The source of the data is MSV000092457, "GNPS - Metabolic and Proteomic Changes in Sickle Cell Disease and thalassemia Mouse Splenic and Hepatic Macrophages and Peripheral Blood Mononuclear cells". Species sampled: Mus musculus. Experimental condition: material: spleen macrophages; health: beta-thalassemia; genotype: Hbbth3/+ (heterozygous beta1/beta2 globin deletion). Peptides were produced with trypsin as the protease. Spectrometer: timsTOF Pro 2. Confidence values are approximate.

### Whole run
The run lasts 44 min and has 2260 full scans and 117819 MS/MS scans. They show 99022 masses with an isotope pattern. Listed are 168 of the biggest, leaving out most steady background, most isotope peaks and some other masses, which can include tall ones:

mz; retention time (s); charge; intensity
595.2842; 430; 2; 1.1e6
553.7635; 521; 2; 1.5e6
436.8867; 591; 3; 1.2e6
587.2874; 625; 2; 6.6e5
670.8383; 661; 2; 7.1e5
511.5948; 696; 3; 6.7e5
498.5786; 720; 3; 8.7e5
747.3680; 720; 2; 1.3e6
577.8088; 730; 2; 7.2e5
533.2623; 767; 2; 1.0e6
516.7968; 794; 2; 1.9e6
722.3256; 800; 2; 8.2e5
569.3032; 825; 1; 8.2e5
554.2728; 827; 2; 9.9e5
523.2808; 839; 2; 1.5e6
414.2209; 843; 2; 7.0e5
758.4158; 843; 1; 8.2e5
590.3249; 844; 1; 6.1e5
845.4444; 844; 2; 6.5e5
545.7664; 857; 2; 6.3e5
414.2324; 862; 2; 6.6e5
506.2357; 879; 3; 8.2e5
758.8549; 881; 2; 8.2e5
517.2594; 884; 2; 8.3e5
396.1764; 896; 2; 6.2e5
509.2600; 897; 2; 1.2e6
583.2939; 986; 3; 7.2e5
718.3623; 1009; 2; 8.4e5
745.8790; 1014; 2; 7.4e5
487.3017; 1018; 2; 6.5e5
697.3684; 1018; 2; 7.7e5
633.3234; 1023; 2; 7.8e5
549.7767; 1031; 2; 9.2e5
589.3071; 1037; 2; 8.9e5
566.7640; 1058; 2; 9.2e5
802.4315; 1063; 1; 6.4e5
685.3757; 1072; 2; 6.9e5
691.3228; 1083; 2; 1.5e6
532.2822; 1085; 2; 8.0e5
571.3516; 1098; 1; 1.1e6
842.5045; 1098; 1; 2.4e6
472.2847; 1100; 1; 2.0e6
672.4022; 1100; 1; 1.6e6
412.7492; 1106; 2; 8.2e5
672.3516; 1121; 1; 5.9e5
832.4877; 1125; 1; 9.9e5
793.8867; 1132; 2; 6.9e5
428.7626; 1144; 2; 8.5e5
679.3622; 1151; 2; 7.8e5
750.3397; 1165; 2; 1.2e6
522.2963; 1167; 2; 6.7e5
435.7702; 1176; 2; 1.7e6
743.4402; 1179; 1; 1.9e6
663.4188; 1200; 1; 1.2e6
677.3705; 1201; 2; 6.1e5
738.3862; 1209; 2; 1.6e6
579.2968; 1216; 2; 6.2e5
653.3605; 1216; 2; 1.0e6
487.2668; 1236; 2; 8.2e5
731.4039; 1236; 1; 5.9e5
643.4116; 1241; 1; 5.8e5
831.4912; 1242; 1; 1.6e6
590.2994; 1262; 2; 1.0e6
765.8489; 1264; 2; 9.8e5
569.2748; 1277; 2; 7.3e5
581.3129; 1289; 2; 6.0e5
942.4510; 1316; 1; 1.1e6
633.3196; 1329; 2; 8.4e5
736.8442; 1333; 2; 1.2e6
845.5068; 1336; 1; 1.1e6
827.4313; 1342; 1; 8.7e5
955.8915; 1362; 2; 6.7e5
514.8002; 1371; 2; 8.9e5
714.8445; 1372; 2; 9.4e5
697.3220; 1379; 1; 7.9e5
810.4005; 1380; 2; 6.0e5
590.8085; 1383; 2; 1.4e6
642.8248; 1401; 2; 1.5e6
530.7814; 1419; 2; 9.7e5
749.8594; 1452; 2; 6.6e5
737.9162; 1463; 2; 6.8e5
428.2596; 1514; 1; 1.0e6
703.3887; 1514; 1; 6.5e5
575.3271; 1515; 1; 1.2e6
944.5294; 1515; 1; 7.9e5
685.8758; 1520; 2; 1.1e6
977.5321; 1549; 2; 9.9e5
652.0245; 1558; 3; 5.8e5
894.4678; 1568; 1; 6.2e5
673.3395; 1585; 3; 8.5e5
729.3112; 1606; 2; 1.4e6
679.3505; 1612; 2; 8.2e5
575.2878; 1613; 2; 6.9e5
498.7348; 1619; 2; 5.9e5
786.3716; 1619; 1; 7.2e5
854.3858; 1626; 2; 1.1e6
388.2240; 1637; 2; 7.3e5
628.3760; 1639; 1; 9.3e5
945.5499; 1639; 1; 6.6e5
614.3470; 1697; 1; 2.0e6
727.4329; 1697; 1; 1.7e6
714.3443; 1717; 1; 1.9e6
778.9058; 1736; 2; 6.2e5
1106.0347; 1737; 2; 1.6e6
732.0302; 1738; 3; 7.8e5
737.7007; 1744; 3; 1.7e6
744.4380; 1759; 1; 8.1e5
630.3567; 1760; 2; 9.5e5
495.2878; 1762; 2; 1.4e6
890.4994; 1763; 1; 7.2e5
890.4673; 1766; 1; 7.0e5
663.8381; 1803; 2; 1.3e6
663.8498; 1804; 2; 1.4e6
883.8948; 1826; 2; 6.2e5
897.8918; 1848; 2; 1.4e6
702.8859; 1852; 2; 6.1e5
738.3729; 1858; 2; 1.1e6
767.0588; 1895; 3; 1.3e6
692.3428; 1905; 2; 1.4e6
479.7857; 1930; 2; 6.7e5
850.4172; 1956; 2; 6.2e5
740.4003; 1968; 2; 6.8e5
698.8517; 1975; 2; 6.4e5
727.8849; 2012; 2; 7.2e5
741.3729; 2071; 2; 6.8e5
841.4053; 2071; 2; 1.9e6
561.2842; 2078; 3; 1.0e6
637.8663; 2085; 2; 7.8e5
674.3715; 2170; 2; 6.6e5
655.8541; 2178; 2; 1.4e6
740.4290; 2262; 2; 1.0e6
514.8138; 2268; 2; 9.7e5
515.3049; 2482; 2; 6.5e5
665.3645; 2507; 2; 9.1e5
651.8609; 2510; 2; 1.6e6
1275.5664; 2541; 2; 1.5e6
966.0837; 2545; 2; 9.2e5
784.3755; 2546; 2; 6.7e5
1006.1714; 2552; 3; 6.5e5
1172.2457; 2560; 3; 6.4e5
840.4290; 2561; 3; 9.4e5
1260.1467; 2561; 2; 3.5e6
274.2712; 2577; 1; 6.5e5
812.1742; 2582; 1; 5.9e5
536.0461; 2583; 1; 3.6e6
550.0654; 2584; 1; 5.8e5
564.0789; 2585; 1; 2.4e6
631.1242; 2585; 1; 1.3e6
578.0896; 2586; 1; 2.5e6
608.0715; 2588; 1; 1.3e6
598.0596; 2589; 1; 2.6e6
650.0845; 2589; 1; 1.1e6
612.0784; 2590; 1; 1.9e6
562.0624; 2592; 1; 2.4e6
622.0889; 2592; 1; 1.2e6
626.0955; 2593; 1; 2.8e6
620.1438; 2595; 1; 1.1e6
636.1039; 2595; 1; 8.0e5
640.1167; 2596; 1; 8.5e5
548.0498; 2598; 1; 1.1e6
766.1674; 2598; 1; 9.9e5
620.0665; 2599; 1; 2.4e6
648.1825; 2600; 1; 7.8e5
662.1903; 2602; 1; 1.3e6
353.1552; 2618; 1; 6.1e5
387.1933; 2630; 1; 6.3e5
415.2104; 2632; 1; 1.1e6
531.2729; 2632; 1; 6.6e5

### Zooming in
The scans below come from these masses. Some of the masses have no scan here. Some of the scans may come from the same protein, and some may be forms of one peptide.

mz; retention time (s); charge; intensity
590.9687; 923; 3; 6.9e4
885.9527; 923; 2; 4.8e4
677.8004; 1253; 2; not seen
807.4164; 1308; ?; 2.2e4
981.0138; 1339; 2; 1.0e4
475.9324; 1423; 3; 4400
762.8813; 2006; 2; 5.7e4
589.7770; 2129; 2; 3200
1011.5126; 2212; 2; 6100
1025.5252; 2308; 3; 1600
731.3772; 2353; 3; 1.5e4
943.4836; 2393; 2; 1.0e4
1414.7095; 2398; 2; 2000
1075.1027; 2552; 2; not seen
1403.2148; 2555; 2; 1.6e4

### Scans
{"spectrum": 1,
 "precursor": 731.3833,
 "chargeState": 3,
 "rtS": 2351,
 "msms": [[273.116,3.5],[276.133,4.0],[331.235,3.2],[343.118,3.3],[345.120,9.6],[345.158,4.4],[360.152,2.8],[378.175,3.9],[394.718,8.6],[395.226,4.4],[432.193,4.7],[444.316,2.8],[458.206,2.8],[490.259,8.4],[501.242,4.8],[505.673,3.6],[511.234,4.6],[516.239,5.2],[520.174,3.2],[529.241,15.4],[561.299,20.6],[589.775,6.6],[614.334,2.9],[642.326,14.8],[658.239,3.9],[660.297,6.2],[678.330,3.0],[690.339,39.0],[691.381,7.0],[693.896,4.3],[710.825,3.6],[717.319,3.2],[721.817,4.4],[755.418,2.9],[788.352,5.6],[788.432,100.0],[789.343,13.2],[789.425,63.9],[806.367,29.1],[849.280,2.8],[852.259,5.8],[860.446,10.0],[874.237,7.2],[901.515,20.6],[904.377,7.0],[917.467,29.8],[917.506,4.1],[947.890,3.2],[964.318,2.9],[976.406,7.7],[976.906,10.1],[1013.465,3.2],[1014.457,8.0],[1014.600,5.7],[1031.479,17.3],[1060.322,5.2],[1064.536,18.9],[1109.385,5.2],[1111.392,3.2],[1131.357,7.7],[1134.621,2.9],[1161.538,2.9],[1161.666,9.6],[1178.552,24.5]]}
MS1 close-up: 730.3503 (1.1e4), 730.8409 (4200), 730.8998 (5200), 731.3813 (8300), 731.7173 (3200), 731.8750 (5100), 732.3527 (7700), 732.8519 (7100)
Peaks accounted for: 331.235 is y3 +AIK | 444.316 is y4 +I | 691.381 is y6 +SC[Carbamidomethyl] | 788.432 is y7 +P | 394.718 is y7 2+ | 901.515 is y8 +I | 1014.600 is y9 +I | 1161.666 is y10 +F | 693.896 is y12 2+ +PQ | 806.367 is b8 | 1031.479 is b10 +PQ | 1178.552 is b11 +F | 660.297 is b7-NH3 | 788.352 is b8-H2O | 789.343 is b8-NH3 | 1013.465 is b10-H2O | 1014.457 is b10-NH3 | 276.133 is internal QF | 345.120 is internal PSC[Carbamidomethyl] | 345.158 is internal C[Carbamidomethyl]IA | 432.193 is internal SC[Carbamidomethyl]IA | 458.206 is internal IPSC[Carbamidomethyl] | 529.241 is internal PSC[Carbamidomethyl]IA | 642.326 is internal PSC[Carbamidomethyl]IAI
Assignment: LGYAGNTEPQFIIPSC[Carbamidomethyl]IAIK [good, 90%]

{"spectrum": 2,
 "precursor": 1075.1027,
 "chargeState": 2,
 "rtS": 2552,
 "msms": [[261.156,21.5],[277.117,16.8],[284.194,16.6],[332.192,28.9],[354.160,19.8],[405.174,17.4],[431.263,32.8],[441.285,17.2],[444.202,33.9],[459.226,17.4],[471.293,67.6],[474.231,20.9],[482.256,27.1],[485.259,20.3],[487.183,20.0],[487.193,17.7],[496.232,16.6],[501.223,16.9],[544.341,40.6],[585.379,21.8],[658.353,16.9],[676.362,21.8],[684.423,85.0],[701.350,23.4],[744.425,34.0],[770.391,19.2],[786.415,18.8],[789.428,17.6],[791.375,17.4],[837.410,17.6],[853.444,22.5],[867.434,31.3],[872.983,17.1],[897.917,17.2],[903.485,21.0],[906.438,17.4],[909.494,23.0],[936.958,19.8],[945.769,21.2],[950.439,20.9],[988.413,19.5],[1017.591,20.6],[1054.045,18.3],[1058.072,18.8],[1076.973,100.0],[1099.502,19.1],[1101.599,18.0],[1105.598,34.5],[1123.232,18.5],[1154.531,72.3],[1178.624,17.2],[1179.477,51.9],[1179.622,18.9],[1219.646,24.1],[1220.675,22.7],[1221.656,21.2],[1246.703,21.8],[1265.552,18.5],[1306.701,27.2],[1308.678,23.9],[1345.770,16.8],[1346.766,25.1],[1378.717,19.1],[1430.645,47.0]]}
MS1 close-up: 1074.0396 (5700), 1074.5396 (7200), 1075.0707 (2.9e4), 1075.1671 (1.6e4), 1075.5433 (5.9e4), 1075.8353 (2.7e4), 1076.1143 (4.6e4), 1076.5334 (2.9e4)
Peaks accounted for: 471.293 is y4 | 1105.598 is y10 | 1219.646 is y12 +GG | 1306.701 is y13 +S | 909.494 is y18 2+ | 261.156 is b2 +FL | 332.192 is b3 +A | 431.263 is b4 +V | 544.341 is b5 +I | 1101.599 is b12
Assignment: FLAVIVEASGGGAFM[Oxidation]VLPLNK [fair, 70%]
Likely also present: IEIESFFEGEDFSETLTR [z=2] - 485.259 is b4 | 853.444 is y7 | 1154.531 is y10 | 1430.645 is y12

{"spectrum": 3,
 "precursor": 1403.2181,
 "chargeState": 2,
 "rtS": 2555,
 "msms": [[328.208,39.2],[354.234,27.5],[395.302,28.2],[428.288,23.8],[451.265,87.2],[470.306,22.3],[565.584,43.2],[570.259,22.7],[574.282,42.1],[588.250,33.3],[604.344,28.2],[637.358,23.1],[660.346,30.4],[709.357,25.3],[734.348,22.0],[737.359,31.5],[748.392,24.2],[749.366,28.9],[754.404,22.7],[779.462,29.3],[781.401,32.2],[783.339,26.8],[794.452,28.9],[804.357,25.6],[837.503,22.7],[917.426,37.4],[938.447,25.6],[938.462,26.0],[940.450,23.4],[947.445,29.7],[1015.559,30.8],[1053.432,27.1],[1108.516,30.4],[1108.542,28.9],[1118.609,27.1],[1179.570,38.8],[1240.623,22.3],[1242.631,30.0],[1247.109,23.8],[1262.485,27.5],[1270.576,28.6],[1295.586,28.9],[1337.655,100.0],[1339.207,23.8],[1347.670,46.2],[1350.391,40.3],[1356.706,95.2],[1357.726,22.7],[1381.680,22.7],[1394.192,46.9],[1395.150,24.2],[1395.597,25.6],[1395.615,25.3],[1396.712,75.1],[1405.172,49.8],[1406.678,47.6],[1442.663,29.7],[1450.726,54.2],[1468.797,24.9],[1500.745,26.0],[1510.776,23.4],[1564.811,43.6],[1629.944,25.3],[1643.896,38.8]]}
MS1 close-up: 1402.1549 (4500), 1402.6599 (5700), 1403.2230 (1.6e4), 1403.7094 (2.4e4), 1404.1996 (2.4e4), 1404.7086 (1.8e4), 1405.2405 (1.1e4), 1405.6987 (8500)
Peaks accounted for: 451.265 is y3 +LYR | 709.357 is y5 +EE | 938.462 is y8 +GTA | 1337.655 is y11 +WNV | 1450.726 is y12 +I | 1242.631 is b12 | 1468.797 is b14 +LI | 637.358 is b7-H2O | 1394.192 is parent-H2O 2+
Assignment: NVLLSAGC[Carbamidomethyl]DNVVLIWNVGTAEELYR [good, 90%]

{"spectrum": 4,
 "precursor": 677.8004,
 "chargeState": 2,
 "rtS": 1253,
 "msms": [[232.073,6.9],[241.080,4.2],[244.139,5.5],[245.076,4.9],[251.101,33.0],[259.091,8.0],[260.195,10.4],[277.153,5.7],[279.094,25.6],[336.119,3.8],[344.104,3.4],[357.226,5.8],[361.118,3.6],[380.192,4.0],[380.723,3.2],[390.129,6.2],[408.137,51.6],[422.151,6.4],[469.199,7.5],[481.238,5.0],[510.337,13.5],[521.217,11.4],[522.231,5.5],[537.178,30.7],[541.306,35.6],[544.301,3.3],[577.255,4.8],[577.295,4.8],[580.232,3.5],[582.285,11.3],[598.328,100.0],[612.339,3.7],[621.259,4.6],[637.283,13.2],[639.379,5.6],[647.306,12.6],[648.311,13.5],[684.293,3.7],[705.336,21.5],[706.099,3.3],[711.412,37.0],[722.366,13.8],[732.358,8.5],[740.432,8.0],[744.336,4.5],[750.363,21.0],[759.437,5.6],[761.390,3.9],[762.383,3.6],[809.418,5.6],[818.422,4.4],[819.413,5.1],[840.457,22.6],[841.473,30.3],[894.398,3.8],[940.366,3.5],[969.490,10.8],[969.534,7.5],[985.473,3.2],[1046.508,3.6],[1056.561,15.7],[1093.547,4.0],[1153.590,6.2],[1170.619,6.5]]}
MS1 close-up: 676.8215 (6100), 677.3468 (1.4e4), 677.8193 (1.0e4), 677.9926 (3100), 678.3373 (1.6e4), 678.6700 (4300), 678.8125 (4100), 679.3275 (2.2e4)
Peaks accounted for: 648.311 is y5 | 705.336 is y6 +G | 818.422 is y7 +I | 279.094 is b2 +DY | 408.137 is b3 +E | 537.178 is b4 +E | 390.129 is b3-H2O | 251.101 is a2 | 422.151 is internal YEE
Assignment: DYEEIGP[Oxidation]SIC[Carbamidomethyl]R [tentative, 55%]

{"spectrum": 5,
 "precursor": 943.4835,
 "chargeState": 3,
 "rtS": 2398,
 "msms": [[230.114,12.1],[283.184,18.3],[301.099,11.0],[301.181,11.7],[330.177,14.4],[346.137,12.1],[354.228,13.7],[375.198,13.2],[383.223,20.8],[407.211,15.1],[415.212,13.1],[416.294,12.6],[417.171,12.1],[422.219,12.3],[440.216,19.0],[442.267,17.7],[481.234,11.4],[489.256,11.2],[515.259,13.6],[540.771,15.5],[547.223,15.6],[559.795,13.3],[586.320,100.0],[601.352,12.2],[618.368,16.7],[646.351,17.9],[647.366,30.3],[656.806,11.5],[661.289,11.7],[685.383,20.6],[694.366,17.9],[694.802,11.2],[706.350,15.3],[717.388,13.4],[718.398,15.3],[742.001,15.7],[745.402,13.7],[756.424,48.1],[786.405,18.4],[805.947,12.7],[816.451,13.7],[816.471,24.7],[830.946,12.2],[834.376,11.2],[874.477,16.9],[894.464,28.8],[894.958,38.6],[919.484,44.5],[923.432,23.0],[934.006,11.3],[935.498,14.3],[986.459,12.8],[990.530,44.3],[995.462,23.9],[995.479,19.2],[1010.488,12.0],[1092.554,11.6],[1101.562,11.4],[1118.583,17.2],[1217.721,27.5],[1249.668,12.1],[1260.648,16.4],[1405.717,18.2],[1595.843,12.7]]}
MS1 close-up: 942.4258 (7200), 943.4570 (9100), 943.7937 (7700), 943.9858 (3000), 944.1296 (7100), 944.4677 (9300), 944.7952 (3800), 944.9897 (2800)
Peaks accounted for: 586.320 is y5 | 685.383 is y6 +V | 756.424 is y7 +A | 919.484 is y8 +Y | 990.530 is y9 +A | 1118.583 is y10 +Q | 559.795 is y10 2+ | 1260.648 is y12 +AA | 230.114 is b3 +ASA | 442.267 is b5 +VL | 646.351 is b7 +GF | 717.388 is b8 +A | 816.471 is b9 +V | 1405.717 is b15 | 1101.562 is y10-NH3 | 440.216 is internal PNVE
Assignment: ASAVLGFAVGTC[Carbamidomethyl]TGIYAAQAYAVPNVEK [good, 90%]

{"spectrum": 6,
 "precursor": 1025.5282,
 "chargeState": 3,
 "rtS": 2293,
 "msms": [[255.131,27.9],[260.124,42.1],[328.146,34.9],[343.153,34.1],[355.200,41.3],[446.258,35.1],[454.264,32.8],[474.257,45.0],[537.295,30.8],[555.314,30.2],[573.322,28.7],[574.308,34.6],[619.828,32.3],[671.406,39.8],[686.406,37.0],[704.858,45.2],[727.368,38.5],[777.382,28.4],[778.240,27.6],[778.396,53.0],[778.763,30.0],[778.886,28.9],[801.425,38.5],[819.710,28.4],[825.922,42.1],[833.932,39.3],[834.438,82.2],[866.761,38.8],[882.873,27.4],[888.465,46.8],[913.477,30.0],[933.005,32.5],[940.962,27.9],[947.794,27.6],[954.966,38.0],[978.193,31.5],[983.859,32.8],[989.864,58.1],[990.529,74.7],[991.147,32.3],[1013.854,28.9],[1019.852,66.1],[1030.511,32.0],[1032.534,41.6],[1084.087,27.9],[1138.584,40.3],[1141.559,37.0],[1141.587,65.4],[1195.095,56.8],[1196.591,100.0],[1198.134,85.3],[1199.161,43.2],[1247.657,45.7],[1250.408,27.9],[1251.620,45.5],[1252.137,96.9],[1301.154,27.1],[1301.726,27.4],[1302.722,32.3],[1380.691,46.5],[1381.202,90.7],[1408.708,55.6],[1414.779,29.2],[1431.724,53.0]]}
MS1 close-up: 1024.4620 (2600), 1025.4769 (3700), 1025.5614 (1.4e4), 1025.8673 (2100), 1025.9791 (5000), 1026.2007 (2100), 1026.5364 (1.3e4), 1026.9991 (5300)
Peaks accounted for: 1196.591 is y11 | 1408.708 is y13 +P[Oxidation]V | 704.858 is y13 2+ | 1195.095 is y23 2+ | 1251.620 is y24 2+ +I | 1301.154 is y25 2+ +V | 474.257 is b5 | 573.322 is b6 +V | 686.406 is b7 +I | 801.425 is b8 +D | 888.465 is b9 +S | 777.382 is b16 2+ | 833.932 is b17 2+ +I | 355.200 is b4-H2O | 555.314 is b6-H2O | 446.258 is a5 | 1019.852 is parent-NH3 3+ | 260.124 is internal TGT
Assignment: TLTGTVIDSGDGVTHVIP[Oxidation]VAEGYVIGSC[Carbamidomethyl]IK [speculative, 35%]

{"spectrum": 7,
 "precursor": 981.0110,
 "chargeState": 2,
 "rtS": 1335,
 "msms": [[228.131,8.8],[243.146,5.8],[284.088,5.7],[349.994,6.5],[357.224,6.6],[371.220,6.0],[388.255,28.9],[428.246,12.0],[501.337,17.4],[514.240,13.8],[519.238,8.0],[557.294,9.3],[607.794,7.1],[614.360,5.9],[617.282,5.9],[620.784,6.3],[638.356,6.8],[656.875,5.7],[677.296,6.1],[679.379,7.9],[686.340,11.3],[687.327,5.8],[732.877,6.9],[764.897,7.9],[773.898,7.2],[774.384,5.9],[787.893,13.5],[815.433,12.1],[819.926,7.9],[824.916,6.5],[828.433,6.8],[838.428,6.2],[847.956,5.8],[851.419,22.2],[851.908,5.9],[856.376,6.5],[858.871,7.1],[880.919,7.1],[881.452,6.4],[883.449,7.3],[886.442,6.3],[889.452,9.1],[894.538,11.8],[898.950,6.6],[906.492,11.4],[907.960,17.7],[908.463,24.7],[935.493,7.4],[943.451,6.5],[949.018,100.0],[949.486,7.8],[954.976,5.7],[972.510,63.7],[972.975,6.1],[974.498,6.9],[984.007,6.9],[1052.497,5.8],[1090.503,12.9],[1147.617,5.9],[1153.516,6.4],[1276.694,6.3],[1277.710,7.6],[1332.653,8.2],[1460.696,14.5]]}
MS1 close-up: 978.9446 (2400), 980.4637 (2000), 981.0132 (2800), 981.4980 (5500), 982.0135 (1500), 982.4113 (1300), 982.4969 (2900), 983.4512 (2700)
Peaks accounted for: 388.255 is y3 +QLK | 501.337 is y4 +I | 1147.617 is y9 | 638.356 is y10 2+ +K | 824.916 is y13 2+ +DEE | 428.246 is b4 | 557.294 is b5 +E | 686.340 is b6 +E | 1090.503 is b9 +KM[Oxidation]E | 1460.696 is b12 +LQE | 851.419 is b14 2+ +IQ | 907.960 is b15 2+ +L | 943.451 is b8-H2O | 898.950 is b15-H2O 2+ | 949.018 is parent-CH4SO 2+ | 972.510 is parent-NH3 2+ | 908.463 is b15 2+ isotope
Assignment: ALKDEEKM[Oxidation]ELQEIQLK [firm, 99%]

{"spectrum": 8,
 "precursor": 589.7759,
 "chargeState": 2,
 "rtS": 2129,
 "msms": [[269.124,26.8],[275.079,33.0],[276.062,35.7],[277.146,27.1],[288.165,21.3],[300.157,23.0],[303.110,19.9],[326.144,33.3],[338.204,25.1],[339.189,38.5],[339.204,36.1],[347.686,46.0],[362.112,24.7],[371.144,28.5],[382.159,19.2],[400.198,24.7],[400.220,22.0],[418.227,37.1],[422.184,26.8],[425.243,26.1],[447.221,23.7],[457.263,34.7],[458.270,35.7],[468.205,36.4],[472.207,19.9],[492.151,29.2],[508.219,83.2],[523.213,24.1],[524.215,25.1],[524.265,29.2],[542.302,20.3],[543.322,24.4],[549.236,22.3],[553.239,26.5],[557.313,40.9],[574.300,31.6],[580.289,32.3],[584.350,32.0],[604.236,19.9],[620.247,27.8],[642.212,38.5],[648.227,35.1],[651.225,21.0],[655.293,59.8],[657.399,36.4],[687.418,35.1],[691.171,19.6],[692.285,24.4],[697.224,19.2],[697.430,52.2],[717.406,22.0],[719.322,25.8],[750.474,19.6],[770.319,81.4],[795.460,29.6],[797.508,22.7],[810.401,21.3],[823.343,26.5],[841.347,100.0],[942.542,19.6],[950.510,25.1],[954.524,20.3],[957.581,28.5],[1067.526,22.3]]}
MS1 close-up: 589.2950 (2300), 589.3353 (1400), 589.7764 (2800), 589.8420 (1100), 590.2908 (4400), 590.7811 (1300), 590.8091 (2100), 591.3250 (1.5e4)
Peaks accounted for: 508.219 is y4 | 655.293 is y5 +F | 770.319 is y6 +D | 841.347 is y7 +A | 1067.526 is y9 +LL | 338.204 is b3 +[Gln->pyro-Glu]-QLL | 524.265 is b5 +AD | 823.343 is y7-H2O | 300.157 is internal LAD | 362.112 is internal SC[Carbamidomethyl]N | 447.221 is internal LADF
Assignment: [Gln->pyro-Glu]-QLLADFSC[Carbamidomethyl]NK [firm, 99%]

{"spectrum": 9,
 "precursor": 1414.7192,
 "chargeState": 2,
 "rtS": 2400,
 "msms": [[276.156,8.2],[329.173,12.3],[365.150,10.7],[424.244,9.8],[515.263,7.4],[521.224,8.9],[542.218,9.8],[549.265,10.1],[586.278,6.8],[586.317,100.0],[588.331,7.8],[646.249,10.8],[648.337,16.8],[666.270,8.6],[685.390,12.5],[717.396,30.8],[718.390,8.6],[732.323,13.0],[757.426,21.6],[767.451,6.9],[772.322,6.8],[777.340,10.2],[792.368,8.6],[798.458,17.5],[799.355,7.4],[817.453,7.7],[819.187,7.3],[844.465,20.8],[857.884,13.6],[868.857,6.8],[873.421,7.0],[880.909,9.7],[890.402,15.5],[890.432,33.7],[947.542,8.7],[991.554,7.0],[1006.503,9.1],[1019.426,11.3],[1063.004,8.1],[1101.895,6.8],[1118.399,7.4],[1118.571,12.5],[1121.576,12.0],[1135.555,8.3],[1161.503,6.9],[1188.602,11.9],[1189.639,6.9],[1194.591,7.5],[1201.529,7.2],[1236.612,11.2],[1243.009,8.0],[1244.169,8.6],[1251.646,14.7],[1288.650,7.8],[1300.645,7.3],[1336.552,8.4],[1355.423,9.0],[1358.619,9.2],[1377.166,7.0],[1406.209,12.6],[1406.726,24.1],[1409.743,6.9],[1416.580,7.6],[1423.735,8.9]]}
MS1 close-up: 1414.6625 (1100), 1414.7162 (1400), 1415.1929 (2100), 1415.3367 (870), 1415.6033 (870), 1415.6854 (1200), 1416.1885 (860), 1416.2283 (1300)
Same neutral mass as scan 5, in a different charge state and at about the same time. Shared peaks include that scan's b8, y5, y6 and y10.
Peaks accounted for: 276.156 is y2 +EK | 586.317 is y5 +PNV | 685.390 is y6 +V | 1118.571 is y10 | 1189.639 is y11 +A | 1423.735 is y13 +YA | 717.396 is b8 | 798.458 is b9-H2O | 1406.209 is parent-NH3 2+
Assignment: ASAVLGFAVGTC[Carbamidomethyl]TGIYAAQAYAVPNVEK [good, 90%]

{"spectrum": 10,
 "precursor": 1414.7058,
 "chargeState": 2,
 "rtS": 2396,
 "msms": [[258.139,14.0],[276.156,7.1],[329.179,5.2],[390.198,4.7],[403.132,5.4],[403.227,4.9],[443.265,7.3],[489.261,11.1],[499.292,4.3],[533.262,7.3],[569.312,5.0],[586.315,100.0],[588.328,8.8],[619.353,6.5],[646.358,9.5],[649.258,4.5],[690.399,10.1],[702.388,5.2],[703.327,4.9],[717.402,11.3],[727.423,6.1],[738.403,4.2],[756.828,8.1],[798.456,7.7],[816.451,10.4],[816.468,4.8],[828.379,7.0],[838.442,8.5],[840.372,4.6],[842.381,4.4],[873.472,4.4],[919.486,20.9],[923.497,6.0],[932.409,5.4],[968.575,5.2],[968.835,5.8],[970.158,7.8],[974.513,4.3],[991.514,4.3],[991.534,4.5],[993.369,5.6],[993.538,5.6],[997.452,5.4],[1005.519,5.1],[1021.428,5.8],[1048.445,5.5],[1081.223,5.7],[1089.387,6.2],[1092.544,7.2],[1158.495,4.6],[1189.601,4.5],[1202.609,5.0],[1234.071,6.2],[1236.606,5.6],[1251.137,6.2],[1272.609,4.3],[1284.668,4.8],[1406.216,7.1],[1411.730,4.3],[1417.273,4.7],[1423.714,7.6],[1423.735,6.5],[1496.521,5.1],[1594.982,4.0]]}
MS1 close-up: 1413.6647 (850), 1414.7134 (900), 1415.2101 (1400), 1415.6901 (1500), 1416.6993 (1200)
Same precursor as scan 9 and at about the same time. Recurring here: scan 9's b8, y2, y5 and y13.
Peaks accounted for: 276.156 is y2 +EK | 489.261 is y4 +NV | 586.315 is y5 +P | 919.486 is y8 +YAV | 1189.601 is y11 +AQA | 1423.714 is y13 +YA | 329.179 is b4 | 499.292 is b6 +LG | 646.358 is b7 +F | 717.402 is b8 +A | 816.468 is b9 +V | 873.472 is b10 +G | 974.513 is b11 +T | 258.139 is y2-H2O | 738.403 is y7-H2O | 798.456 is b9-H2O | 1406.216 is parent-NH3 2+
Assignment: ASAVLGFAVGTC[Carbamidomethyl]TGIYAAQAYAVPNVEK [good, 90%]

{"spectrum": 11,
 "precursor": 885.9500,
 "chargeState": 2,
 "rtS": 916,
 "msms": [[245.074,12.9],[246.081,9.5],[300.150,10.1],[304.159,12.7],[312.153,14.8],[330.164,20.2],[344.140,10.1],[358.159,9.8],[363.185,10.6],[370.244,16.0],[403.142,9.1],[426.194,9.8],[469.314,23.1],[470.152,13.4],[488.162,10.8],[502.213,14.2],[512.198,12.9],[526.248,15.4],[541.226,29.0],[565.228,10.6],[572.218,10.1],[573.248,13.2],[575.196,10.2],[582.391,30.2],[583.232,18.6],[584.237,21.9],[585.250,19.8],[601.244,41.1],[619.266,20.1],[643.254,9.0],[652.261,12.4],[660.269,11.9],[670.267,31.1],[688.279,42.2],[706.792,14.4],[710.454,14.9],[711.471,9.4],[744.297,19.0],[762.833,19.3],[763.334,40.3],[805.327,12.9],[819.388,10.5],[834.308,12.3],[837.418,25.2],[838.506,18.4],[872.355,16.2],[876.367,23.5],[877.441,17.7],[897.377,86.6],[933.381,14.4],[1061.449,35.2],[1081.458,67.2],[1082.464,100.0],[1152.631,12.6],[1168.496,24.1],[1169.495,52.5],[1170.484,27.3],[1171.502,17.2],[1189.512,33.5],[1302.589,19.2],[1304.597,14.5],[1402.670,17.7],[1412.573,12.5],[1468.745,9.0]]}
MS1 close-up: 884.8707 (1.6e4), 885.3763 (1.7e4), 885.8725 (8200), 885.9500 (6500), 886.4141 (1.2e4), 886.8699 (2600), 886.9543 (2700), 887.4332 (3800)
Peaks accounted for: 304.159 is y2 +ER | 619.266 is y5 +DAE | 805.327 is y7 +AD | 933.381 is y8 +Q | 1061.449 is y9 +Q | 1189.512 is y10 +Q | 1302.589 is y11 +L | 370.244 is b3 +KIQ | 469.314 is b4 +V | 582.391 is b5 +L | 710.454 is b6 +Q | 838.506 is b7 +Q | 1152.631 is b10 +QAD | 1171.502 is y10-H2O | 877.441 is parent-NH3 2+
Assignment: KIQVLQQQADDAEER [firm, 99%]
Likely also present: EDLNGASPSPGGC[Carbamidomethyl]YDTK [z=2] - 245.074 is b2 | 358.159 is b3 | 363.185 is y3 | 526.248 is y4 | 897.377 is y8 | 1081.458 is y10 | 1082.464 is b12 | 1168.496 is y11

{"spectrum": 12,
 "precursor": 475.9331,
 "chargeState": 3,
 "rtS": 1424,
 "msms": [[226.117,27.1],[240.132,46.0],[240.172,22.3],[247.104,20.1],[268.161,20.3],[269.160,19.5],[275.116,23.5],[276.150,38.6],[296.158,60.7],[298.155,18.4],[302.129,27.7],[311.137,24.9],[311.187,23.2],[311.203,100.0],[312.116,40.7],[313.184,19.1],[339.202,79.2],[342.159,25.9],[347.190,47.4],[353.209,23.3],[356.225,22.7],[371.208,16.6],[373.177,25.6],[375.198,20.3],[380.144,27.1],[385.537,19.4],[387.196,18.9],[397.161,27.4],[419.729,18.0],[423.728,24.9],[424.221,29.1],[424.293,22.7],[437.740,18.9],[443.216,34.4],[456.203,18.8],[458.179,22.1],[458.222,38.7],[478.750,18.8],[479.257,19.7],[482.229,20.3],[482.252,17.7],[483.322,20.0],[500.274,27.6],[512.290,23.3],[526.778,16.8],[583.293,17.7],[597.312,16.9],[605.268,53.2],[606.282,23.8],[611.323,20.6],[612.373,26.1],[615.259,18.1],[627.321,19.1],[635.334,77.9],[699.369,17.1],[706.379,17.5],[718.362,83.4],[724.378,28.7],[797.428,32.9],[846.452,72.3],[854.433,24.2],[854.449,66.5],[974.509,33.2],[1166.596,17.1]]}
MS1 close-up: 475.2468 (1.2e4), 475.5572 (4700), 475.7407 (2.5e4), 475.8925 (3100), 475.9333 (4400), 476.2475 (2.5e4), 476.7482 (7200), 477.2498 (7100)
Peaks accounted for: 276.150 is y2 +EK | 347.190 is y3 +A | 605.268 is y5 +EE | 718.362 is y6 +L | 846.452 is y7 +K | 423.728 is y7 2+ | 974.509 is y8 +Q | 268.161 is b3 +LAT[Dehydrated] | 339.202 is b4 +A | 458.222 is y4-H2O | 478.750 is y8-H2O 2+ | 479.257 is y8-NH3 2+ | 240.172 is a3 | 311.203 is a4 | 226.117 is internal AT[Dehydrated]A | 313.184 is internal ALQ | 483.322 is internal LQKL
Assignment: LAT[Dehydrated]ALQKLEEAEK [fair, 75%]

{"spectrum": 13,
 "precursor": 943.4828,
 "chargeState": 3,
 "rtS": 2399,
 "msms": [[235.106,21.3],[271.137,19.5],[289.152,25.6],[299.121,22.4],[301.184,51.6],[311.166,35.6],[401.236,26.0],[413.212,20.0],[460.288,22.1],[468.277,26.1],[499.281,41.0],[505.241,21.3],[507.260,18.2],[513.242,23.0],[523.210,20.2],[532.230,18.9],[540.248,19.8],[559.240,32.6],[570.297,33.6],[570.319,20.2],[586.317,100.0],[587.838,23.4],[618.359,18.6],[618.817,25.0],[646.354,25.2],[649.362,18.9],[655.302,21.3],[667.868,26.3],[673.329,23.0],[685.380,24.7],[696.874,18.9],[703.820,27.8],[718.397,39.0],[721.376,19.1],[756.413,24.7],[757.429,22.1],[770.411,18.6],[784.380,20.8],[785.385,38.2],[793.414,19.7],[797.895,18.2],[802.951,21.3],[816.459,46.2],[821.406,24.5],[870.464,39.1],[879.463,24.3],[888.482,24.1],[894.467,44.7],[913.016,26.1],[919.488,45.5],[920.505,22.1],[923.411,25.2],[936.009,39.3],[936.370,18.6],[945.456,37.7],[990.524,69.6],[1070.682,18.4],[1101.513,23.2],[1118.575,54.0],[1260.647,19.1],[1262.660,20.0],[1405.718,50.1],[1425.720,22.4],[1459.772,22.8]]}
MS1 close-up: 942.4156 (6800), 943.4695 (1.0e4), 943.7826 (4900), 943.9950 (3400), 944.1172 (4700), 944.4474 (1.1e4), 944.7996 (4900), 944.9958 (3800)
The same precursor as scan 5 and at about the same time. The peaks in common include scan 5's b15, y5, y6, y7, y8, y9, y10 and y12.
Peaks accounted for: 586.317 is y5 | 685.380 is y6 +V | 756.413 is y7 +A | 919.488 is y8 +Y | 990.524 is y9 +A | 1118.575 is y10 +Q | 1260.647 is y12 +AA | 499.281 is b6 | 646.354 is b7 +F | 816.459 is b9 +AV | 1405.718 is b15 | 311.166 is b4-H2O | 618.359 is a7 | 271.137 is internal AAQ
Assignment: ASAVLGFAVGTC[Carbamidomethyl]TGIYAAQAYAVPNVEK [good, 90%]

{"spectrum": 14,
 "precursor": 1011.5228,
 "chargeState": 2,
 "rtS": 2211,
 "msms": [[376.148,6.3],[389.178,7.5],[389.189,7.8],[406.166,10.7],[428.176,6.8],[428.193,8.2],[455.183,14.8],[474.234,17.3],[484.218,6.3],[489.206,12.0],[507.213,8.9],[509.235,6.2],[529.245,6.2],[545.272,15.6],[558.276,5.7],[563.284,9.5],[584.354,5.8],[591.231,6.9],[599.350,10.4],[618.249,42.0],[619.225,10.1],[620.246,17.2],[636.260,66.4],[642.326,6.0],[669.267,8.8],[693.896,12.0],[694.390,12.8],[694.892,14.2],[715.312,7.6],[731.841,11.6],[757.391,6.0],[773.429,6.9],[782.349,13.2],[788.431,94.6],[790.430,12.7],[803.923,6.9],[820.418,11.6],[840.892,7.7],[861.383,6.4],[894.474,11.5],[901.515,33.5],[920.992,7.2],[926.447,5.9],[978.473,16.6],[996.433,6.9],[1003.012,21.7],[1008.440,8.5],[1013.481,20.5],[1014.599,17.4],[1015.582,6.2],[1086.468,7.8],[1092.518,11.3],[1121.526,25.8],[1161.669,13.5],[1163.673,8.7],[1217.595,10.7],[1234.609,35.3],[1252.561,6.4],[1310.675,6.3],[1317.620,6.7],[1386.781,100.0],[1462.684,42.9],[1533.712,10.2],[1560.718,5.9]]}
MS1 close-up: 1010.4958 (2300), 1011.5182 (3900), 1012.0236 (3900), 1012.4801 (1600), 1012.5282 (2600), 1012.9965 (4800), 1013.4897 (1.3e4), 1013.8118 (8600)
Against scan 1, the neutral mass is about 170.10 Da lighter. Recurring here: scan 1's y7, y8, y9, y10 and y12 2+. Moved by the same mass: scan 1's b8 to 636.260 (b6 here), b11 to 1008.440 (b9 here).
Peaks accounted for: 788.431 is y7 | 901.515 is y8 +I | 1014.599 is y9 +I | 1161.669 is y10 +F | 1386.781 is y12 +PQ | 693.896 is y12 2+ | 894.474 is y16 2+ | 636.260 is b6 | 1008.440 is b9 +PQF | 1121.526 is b10 +I | 1234.609 is b11 +I | 920.992 is y17-H2O 2+ | 489.206 is b5-H2O | 618.249 is b6-H2O | 1560.718 is b14-H2O | 1003.012 is parent-NH3 2+ | 529.245 is internal PSC[Carbamidomethyl]IA | 599.350 is internal PQFII | 642.326 is internal PSC[Carbamidomethyl]IAI
Assignment: YAGNTEPQFIIPSC[Carbamidomethyl]IAIK [good, 90%]

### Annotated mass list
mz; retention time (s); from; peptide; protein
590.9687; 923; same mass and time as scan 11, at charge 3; KIQVLQQQADDAEER; Tpm3 (or a close relative)
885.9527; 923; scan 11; KIQVLQQQADDAEER; Tpm3 (or a close relative)
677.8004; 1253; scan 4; DYEEIGP[Oxidation]SIC[Carbamidomethyl]R (uncertain); Actr3, if the peptide is right
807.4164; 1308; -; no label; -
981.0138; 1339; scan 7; ALKDEEKM[Oxidation]ELQEIQLK; Tpm3 (or a close relative)
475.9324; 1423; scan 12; LAT[Dehydrated]ALQKLEEAEK (uncertain); Tpm3 (or a close relative), if the peptide is right
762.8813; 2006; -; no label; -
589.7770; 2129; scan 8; [Gln->pyro-Glu]-QLLADFSC[Carbamidomethyl]NK; Tgm3
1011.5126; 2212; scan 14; YAGNTEPQFIIPSC[Carbamidomethyl]IAIK; Actr3
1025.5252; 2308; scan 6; TLTGTVIDSGDGVTHVIP[Oxidation]VAEGYVIGSC[Carbamidomethyl]IK (only a guess); Actr3, if the peptide is right
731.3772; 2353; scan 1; LGYAGNTEPQFIIPSC[Carbamidomethyl]IAIK; Actr3
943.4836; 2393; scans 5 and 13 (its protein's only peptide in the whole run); ASAVLGFAVGTC[Carbamidomethyl]TGIYAAQAYAVPNVEK; Predicted gene, 58354 (A0AAQ4VMW9) (rests on one peptide)
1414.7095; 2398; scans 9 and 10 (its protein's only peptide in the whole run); ASAVLGFAVGTC[Carbamidomethyl]TGIYAAQAYAVPNVEK; Predicted gene, 58354 (A0AAQ4VMW9) (rests on one peptide)
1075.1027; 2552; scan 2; FLAVIVEASGGGAFM[Oxidation]VLPLNK (uncertain); Coro1b, if the peptide is right
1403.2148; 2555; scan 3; NVLLSAGC[Carbamidomethyl]DNVVLIWNVGTAEELYR; Coro1b

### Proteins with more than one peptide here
- Scans 1 and 14: 2 peptides of Actin-related protein 3 (Actr3, Q99JY9). These scans cover residues 19-38 of its 418 residues. Scans 4 and 6 may belong here too.
- Scans 7 and 11: 2 peptides of Isoform 2 of Tropomyosin alpha-3 chain (Tpm3, P21107-2). These scans cover residues 13-27 and 98-113 of its 248 residues. Each could also come from a close relative. Scan 12 may belong here too.